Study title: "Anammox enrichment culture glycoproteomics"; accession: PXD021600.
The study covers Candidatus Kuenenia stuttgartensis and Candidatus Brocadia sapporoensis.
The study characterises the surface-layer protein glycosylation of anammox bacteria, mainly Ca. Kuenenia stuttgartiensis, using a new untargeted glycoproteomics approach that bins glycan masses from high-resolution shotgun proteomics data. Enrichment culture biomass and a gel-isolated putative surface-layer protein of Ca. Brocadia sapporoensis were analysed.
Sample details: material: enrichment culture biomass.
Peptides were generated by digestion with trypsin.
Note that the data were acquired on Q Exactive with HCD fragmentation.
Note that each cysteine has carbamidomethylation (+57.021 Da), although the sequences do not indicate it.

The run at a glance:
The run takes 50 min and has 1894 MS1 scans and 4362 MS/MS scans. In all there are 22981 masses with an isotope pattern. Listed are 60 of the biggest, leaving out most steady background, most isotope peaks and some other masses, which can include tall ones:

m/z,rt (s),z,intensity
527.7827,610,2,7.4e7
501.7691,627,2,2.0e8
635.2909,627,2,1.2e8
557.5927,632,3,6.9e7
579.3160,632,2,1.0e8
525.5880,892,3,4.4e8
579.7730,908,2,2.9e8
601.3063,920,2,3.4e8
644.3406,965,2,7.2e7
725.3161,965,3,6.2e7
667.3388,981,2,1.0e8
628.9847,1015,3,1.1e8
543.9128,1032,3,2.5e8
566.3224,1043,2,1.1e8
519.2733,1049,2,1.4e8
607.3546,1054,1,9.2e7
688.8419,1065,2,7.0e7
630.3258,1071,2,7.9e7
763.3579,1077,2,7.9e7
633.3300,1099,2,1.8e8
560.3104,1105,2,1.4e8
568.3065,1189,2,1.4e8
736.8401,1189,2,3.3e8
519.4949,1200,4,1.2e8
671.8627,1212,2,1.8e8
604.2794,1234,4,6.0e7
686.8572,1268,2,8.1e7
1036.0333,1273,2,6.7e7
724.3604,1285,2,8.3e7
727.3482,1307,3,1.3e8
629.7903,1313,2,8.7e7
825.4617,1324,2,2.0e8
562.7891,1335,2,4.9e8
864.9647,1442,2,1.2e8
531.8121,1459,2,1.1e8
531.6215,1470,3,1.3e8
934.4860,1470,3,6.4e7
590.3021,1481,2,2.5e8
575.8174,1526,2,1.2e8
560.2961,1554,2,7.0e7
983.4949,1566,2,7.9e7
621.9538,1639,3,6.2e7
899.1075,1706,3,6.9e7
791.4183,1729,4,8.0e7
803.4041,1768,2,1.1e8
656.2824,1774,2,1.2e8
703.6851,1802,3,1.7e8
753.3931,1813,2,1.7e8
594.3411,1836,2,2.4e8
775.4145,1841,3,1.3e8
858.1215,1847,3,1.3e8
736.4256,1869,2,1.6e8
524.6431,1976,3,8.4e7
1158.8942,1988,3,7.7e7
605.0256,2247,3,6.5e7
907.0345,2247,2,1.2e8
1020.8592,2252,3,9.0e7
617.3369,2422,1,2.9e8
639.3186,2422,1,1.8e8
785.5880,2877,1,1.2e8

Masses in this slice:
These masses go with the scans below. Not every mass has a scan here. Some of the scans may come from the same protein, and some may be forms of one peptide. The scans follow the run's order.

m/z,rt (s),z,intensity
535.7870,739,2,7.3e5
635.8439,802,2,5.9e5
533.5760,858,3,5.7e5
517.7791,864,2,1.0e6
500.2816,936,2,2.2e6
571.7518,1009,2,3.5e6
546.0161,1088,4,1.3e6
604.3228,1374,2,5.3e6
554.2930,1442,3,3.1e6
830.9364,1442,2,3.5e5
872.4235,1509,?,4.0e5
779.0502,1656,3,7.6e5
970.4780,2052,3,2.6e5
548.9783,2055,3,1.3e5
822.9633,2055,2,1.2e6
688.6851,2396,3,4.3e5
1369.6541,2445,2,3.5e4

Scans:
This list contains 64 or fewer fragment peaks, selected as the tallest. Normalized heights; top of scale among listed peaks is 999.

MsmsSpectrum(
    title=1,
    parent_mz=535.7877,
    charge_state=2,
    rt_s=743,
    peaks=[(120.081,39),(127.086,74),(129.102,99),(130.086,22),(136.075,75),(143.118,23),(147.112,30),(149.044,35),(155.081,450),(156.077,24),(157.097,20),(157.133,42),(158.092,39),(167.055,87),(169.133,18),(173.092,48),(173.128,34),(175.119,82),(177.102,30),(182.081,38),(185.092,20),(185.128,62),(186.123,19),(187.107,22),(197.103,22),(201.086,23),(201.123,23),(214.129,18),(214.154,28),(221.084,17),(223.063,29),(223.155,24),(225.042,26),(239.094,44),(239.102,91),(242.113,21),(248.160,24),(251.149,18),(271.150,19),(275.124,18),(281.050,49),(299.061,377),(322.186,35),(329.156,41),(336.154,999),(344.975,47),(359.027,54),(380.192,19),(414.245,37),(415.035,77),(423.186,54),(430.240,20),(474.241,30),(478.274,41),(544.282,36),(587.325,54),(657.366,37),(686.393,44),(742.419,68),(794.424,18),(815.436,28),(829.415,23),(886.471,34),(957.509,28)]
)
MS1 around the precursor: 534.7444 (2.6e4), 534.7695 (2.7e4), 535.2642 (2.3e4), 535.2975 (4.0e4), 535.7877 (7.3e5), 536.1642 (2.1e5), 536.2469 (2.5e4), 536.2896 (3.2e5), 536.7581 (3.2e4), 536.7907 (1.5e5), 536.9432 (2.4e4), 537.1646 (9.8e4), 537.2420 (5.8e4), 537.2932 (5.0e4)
Best candidate: IYHINPTGR
Probability: 0.85
Other contenders: something unlisted, probability 0.15
Peak identities:
y1	175.119
y4	430.240
y5	544.282
y6	657.366
y7	794.424
y1-NH3	158.092
y2-H2O	214.129
Y immonium	136.075

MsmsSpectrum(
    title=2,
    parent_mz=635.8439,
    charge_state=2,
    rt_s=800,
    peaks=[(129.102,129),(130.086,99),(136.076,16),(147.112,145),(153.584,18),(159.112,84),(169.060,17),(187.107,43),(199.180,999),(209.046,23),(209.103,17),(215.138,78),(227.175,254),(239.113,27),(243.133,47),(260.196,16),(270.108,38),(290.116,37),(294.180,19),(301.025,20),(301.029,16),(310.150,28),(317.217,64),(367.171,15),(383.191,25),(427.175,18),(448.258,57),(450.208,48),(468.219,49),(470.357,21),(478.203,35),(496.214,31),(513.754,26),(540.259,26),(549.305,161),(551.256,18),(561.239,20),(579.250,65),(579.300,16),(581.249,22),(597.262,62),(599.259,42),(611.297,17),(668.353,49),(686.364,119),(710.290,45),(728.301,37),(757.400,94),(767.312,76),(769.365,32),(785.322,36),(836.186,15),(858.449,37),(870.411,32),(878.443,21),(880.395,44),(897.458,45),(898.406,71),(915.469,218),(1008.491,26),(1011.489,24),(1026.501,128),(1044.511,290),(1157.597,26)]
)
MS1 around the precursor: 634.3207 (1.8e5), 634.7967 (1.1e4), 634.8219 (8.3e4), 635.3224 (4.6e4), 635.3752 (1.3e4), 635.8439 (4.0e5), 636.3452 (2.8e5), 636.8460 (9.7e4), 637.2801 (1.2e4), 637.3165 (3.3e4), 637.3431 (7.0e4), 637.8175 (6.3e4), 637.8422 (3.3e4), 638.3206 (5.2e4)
Best candidate: IIEGTAHTMGLK
Probability: 0.99
Peak identities:
y1	147.112
y2	260.196
y3	317.217
y4	448.258
y5	549.305
y6	686.364
y7	757.400
y8	858.449
y9	915.469
y10	1044.511
y11	1157.597
y11++	579.300
b2	227.175
b10	1011.489
y1-H2O	129.102
y1-NH3	130.086
y6-H2O	668.353
y9-H2O	897.458
y10-H2O	1026.501
y10-H2O++	513.754
a2	199.180
AH internal	209.103
IE-CO internal	215.138
HT internal	239.113
IE internal	243.133
TMG internal	290.116
TAH internal	310.150
GTAH internal	367.171
HTMG internal	427.175

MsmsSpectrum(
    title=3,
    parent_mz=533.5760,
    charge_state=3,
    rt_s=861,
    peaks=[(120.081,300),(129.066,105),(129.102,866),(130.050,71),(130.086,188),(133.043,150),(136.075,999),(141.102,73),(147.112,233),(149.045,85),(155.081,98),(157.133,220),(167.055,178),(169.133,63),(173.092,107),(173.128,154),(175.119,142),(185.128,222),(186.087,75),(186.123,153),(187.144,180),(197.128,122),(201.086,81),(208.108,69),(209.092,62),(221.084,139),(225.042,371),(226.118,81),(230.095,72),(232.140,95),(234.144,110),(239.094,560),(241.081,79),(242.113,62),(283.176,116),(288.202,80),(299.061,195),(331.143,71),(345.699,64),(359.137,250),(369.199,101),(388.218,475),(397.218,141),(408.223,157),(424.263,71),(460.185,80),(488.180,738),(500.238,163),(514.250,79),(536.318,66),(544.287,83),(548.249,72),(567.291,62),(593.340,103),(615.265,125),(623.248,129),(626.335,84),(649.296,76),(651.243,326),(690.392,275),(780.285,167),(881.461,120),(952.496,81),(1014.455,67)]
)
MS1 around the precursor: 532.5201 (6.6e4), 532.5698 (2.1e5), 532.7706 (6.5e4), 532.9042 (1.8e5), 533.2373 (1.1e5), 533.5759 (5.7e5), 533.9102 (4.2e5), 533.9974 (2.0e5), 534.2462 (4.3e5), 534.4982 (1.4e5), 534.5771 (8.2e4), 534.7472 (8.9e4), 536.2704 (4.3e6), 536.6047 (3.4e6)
Best candidate: none found

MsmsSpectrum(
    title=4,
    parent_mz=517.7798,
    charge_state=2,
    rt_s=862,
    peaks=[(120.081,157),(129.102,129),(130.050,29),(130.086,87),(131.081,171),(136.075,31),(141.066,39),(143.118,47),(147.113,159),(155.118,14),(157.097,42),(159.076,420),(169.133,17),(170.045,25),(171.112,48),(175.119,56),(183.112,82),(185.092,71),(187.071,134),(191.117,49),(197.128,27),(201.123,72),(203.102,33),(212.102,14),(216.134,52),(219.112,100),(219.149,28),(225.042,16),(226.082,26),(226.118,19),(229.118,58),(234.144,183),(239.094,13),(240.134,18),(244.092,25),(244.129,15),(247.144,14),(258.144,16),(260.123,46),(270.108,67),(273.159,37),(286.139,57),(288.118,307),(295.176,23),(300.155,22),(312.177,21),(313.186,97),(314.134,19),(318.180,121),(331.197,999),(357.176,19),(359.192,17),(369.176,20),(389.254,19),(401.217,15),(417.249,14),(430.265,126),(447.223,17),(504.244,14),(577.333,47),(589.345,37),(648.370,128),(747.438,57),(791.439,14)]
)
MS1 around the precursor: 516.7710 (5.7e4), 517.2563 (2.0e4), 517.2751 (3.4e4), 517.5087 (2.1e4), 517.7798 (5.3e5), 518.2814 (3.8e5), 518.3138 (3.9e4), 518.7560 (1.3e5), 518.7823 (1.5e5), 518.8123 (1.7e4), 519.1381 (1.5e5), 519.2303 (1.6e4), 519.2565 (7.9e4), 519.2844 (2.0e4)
Best candidate: TGEVAFVPSK
Probability: 0.99
Peak identities:
y1	147.113
y2	234.144
y3	331.197
y4	430.265
y5	577.333
y6	648.370
y7	747.438
b2	159.076
b3	288.118
y1-H2O	129.102
y1-NH3	130.086
y2-H2O	216.134
y3-H2O	313.186
b2-H2O	141.066
b3-H2O	270.108
b4-H2O	369.176
a2	131.081
a3	260.123
VA-CO internal	143.118
PS-CO internal	157.097
VP-CO internal	169.133
VA internal	171.112
PS internal	185.092
GE internal	187.071
AF-CO internal	191.117
VP internal	197.128
EV-CO internal	201.123
AF internal	219.112
FV-CO internal	219.149
EV internal	229.118
FV internal	247.144
GEV internal	286.139
EVA internal	300.155
VAF internal	318.180
GEVA internal	357.176
VAFV internal	417.249
EVAF internal	447.223
F immonium	120.081

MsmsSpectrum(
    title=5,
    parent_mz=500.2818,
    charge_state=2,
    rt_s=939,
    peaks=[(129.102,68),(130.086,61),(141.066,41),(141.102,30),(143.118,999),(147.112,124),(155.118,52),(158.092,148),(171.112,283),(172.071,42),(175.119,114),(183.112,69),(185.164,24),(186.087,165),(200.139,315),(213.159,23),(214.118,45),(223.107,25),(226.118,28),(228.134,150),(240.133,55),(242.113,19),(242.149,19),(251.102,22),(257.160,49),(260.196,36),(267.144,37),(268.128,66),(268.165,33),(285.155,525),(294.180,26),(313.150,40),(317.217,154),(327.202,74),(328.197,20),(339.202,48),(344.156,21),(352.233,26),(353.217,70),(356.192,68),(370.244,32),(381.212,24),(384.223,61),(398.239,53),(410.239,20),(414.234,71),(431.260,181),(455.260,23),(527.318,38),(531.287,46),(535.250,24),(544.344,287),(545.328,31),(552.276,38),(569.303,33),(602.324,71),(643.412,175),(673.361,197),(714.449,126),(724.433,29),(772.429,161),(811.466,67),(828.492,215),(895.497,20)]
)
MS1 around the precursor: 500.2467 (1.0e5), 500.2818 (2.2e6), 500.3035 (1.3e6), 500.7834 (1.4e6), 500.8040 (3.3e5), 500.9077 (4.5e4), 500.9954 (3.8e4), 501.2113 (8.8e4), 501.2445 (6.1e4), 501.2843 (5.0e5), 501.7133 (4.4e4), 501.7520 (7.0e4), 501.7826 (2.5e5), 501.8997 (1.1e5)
Best candidate: NLVAAGLADR
Probability: 0.99
Peak identities:
y1	175.119
y5	531.287
y6	602.324
y7	673.361
y8	772.429
b2	228.134
b3	327.202
b4	398.239
y1-NH3	158.092
y3-NH3	344.156
b4-NH3	381.212
a2	200.139
a4	370.244
VAA internal	242.149

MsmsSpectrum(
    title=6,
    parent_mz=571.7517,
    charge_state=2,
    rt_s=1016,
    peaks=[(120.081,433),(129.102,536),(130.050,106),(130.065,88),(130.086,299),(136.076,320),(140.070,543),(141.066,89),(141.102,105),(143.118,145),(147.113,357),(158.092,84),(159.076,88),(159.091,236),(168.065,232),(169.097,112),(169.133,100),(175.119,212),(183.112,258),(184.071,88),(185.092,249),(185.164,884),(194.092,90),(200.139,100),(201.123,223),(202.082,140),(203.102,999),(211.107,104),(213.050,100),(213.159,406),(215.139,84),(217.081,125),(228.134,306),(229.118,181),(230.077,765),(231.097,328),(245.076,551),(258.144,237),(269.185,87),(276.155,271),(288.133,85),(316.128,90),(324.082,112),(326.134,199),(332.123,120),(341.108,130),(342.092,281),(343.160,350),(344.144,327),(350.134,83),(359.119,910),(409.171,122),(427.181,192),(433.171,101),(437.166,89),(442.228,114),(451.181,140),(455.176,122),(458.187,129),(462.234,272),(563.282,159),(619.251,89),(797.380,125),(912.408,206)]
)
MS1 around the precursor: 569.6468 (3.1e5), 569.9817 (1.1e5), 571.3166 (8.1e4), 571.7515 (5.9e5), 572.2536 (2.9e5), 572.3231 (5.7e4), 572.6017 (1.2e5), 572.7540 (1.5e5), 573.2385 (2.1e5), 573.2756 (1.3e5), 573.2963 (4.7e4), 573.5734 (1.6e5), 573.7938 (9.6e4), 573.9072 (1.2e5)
Best candidate: TEDSFTWEK
Probability: 0.99
Peak identities:
y1	147.113
y2	276.155
y3	462.234
y4	563.282
y6	797.380
y7	912.408
b2	231.097
y1-H2O	129.102
y1-NH3	130.086
y2-H2O	258.144
a2	203.102
DSF-H2O internal	332.123
DSF internal	350.134
DSFT internal	451.181
F immonium	120.081
W immonium	159.091

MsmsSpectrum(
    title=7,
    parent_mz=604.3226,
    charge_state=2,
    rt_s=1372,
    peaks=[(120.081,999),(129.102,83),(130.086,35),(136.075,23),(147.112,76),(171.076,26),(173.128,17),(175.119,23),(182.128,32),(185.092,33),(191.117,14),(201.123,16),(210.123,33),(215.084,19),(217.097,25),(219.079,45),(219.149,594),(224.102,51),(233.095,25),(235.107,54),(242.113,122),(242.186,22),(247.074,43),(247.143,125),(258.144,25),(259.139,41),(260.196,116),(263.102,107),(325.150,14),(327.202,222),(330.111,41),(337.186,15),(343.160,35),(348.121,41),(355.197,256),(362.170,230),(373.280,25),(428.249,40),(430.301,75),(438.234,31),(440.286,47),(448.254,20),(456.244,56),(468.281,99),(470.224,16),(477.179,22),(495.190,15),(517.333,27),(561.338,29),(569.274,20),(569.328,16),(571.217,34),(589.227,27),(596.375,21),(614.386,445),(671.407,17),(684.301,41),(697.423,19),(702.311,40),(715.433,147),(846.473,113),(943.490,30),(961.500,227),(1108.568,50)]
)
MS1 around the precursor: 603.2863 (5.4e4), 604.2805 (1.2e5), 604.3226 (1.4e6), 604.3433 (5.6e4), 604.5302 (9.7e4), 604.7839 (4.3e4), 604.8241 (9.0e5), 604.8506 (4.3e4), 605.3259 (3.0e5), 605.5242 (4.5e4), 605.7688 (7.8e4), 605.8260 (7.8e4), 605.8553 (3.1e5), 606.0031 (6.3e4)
Best candidate: VFDMTPSGIIK
Probability: 0.99
Peak identities:
y1	147.112
y2	260.196
y3	373.280
y4	430.301
y5	517.333
y6	614.386
y7	715.433
y8	846.473
y9	961.500
y10	1108.568
b2	247.143
b3	362.170
y1-H2O	129.102
y1-NH3	130.086
y2-H2O	242.186
y6-H2O	596.375
y7-H2O	697.423
y9-H2O	943.490
a2	219.149
PS internal	185.092
MT-H2O internal	215.084
DM-CO internal	219.079
PSG-H2O internal	224.102
MT internal	233.095
FD-CO internal	235.107
PSG internal	242.113
DM internal	247.074
SGI internal	258.144
FD internal	263.102
DMT-H2O internal	330.111
TPSG internal	343.160
DMT internal	348.121
PSGI internal	355.197
PSGII internal	468.281
FDMT internal	495.190
F immonium	120.081

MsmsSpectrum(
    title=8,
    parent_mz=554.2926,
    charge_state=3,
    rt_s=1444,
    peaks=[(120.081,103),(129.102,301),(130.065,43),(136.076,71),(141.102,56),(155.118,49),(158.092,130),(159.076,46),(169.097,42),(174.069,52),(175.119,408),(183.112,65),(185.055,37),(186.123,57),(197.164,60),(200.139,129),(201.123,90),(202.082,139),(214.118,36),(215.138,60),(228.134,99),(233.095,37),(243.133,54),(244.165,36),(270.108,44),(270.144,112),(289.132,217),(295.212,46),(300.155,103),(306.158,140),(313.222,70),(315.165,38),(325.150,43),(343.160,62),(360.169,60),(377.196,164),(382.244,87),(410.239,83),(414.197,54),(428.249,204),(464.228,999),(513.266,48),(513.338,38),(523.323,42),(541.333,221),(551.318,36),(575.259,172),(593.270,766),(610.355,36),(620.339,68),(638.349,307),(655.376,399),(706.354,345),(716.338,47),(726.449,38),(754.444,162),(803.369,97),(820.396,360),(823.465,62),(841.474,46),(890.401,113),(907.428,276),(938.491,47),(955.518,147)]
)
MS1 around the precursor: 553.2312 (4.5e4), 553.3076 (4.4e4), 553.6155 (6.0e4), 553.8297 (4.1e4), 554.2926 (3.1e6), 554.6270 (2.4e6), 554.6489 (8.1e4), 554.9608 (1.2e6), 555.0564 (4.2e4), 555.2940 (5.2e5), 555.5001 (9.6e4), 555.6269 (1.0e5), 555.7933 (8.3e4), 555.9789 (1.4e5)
Best candidate: KLADLNVSNLESAMR
Probability: 0.98
Peak identities:
y1	175.119
y2	306.158
y3	377.196
y4	464.228
y5	593.270
y6	706.354
y7	820.396
y8	907.428
b3	313.222
b4	428.249
b5	541.333
b6	655.376
b7	754.444
b8	841.474
b9	955.518
y1-NH3	158.092
y2-NH3	289.132
y3-NH3	360.169
y5-H2O	575.259
y7-NH3	803.369
y8-NH3	890.401
b3-H2O	295.212
b4-H2O	410.239
b5-H2O	523.323
b6-NH3	638.349
b8-H2O	823.465
b9-NH3	938.491
a5	513.338
a7	726.449
SA internal	159.076
NV-CO internal	186.123
LN-CO internal	200.139
SN internal	202.082
NV internal	214.118
LE-CO internal	215.138
LN internal	228.134
LE internal	243.133
LAD internal	300.155
SNL internal	315.165
DLN internal	343.160
ADLN internal	414.197

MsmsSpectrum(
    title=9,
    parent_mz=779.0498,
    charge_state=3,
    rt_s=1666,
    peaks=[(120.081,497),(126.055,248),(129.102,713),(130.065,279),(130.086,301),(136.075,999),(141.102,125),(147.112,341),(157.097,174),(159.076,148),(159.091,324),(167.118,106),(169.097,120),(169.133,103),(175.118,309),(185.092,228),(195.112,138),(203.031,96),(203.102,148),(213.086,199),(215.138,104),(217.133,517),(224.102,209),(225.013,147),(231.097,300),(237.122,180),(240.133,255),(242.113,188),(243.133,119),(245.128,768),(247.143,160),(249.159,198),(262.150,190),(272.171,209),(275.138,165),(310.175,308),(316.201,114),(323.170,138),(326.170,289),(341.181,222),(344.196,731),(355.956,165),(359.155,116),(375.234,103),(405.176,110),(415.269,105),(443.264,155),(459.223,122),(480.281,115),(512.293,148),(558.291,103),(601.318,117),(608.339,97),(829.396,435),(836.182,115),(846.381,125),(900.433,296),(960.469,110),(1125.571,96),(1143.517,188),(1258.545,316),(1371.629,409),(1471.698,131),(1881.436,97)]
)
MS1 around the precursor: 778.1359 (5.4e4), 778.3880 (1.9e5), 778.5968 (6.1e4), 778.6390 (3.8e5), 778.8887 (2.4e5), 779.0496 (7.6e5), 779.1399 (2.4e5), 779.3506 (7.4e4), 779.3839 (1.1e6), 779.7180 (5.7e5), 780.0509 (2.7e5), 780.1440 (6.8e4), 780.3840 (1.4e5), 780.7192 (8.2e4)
Best candidate: VGTTYPFVVLDNEAGMEHLSR
Probability: 0.99
Peak identities:
y1	175.118
y2	262.150
y3	375.234
y4	512.293
y7	829.396
y8	900.433
y10	1143.517
y11	1258.545
y12	1371.629
b2	157.097
b3-H2O	240.133
b4-H2O	341.181
a2	129.102
GT internal	159.076
TT-H2O internal	185.092
TT internal	203.102
PF-CO internal	217.133
PF internal	245.128
FV internal	247.143
PFV internal	344.196
PFVV internal	443.264
F immonium	120.081
Y immonium	136.075

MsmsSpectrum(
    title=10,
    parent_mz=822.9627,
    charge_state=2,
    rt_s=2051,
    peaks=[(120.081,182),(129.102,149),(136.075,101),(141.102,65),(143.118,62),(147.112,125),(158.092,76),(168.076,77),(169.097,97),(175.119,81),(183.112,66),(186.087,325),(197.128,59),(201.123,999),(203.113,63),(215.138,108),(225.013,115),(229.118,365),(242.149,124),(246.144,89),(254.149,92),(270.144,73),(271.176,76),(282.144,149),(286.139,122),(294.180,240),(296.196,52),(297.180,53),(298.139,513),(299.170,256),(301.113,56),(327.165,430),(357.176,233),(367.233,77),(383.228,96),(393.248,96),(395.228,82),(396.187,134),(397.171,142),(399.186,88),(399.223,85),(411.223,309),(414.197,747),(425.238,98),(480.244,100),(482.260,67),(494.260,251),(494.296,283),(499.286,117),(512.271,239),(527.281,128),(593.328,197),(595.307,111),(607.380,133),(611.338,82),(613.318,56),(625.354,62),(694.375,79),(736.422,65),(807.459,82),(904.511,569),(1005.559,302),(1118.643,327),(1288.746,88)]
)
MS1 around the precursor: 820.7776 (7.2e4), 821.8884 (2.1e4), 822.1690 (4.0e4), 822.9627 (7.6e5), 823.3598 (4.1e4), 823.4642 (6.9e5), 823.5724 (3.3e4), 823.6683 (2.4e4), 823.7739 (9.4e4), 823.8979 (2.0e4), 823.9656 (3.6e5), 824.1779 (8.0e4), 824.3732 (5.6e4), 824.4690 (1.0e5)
Best candidate: DLQGILTPAEITVFK
Probability: 0.99
Peak identities:
y1	147.112
y2	294.180
y3	393.248
y4	494.296
y5	607.380
y6	736.422
y7	807.459
y8	904.511
y9	1005.559
y10	1118.643
y12	1288.746
b2	229.118
b3	357.176
b4	414.197
b5	527.281
y1-H2O	129.102
y7-H2O++	395.228
b4-H2O	396.187
b4-NH3	397.171
a2	201.123
a5	499.286
PA-CO internal	141.102
QG-CO internal	158.092
PA internal	169.097
QG internal	186.087
LT-H2O internal	197.128
LT internal	215.138
LQ internal	242.149
TPA internal	270.144
PAE internal	298.139
LQG internal	299.170
LTPA internal	383.228
TPAE internal	399.186
PAEI internal	411.223
PAEIT internal	512.271
PAEITV internal	611.338
F immonium	120.081

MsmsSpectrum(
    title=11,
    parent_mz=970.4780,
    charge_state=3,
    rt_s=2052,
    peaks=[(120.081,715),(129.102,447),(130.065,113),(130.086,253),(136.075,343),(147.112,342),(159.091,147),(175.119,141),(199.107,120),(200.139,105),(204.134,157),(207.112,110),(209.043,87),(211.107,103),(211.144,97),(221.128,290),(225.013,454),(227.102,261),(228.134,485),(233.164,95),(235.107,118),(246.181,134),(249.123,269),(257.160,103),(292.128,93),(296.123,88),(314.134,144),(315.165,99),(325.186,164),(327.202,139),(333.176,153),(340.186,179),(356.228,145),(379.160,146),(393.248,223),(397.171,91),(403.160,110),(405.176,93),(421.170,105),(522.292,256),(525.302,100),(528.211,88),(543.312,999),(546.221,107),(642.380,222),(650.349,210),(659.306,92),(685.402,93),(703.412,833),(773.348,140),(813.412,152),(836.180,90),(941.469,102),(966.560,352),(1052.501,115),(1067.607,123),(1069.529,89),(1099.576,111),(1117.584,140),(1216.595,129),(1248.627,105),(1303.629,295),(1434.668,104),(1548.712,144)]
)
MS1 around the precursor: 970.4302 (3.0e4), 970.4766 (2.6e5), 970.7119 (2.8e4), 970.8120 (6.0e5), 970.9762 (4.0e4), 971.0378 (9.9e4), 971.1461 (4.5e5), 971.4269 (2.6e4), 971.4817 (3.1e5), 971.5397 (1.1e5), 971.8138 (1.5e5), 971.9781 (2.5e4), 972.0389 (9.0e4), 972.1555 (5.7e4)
Best candidate: KQVSFIPESTMLNMSFQQYQEFVK
Probability: 0.99
Peak identities:
y1	147.112
y2	246.181
y3	393.248
y4	522.292
y5	650.349
y6	813.412
y7	941.469
y8	1069.529
y9	1216.595
y10	1303.629
y11	1434.668
y12	1548.712
b2	257.160
b3	356.228
b6	703.412
b10	1117.584
b11	1248.627
y1-H2O	129.102
y1-NH3	130.086
y8-NH3	1052.501
b2-H2O++	120.081
b6-H2O	685.402
b10-H2O	1099.576
PE-CO internal	199.107
QV-CO internal	200.139
SF-CO internal	207.112
IP internal	211.144
PE internal	227.102
QV internal	228.134
SF internal	235.107
QY internal	292.128
PES-H2O internal	296.123
PES internal	314.134
QVS internal	315.165
IPE internal	340.186
YQE-H2O internal	403.160
QEF internal	405.176
YQE internal	421.170
PESTM internal	546.221
PESTML internal	659.306
Y immonium	136.075

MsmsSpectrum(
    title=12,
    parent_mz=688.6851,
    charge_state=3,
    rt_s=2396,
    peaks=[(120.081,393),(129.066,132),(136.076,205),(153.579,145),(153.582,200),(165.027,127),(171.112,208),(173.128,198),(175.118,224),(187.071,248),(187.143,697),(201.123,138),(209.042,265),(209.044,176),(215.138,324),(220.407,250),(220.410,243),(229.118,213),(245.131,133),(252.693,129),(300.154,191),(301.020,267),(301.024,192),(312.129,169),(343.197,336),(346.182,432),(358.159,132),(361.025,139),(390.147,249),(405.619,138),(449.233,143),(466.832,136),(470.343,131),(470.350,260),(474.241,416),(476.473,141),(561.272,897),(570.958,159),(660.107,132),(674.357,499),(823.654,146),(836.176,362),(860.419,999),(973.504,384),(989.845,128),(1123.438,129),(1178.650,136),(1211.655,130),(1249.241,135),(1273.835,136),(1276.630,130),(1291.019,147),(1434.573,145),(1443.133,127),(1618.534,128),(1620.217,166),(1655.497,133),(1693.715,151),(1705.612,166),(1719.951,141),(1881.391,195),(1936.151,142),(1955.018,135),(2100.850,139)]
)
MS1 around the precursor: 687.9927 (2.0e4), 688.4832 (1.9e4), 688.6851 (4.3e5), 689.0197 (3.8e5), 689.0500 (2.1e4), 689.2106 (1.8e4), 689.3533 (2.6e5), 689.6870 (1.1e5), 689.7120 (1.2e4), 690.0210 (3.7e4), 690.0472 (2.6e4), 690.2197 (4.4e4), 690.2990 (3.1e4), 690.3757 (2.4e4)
Best candidate: TIQMFLDEIIGELSQGNR
Probability: 0.99
Peak identities:
y1	175.118
y3	346.182
y5	561.272
y6	674.357
y8	860.419
y9	973.504
b2	215.138
b3	343.197
b4	474.241
a2	187.143
IGE internal	300.154
LDE internal	358.159
F immonium	120.081

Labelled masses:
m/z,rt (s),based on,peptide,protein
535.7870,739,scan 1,IYHINPTGR,metK
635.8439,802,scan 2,IIEGTAHTMGLK,rplK
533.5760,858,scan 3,unlabelled,-
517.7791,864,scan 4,TGEVAFVPSK,ihfB
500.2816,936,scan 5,NLVAAGLADR,metK
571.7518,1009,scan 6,TEDSFTWEK,metK
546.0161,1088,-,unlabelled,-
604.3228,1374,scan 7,VFDMTPSGIIK,metK
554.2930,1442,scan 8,KLADLNVSNLESAMR,rplK
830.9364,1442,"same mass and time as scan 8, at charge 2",KLADLNVSNLESAMR,rplK
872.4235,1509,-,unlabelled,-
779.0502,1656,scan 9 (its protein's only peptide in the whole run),VGTTYPFVVLDNEAGMEHLSR,acsF (rests on one peptide)
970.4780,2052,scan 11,KQVSFIPESTMLNMSFQQYQEFVK,Exported protein (Q1PYF1)
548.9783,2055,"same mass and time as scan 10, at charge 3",DLQGILTPAEITVFK,rplK
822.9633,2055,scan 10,DLQGILTPAEITVFK,rplK
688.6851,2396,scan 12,TIQMFLDEIIGELSQGNR,ihfB
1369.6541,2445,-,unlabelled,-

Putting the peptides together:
- Scans 1, 5, 6 and 7: 4 peptides of S-adenosylmethionine synthase (metK, Q1PUK4, Kuenenia stuttgartiensis). These scans cover residues 225-233, 288-297, 336-346 and 367-375 of its 388 residues.
- Scans 2, 8 and 10: 3 peptides of Large ribosomal subunit protein uL11 (rplK, Q1Q132, Kuenenia stuttgartiensis). These scans cover residues 48-62 and 112-138 of its 141 residues.
- Scans 4 and 12: 2 peptides of Integration host factor subunit beta (ihfB, Q1Q201, Kuenenia stuttgartiensis). These scans cover residues 27-44 and 68-77 of its 103 residues.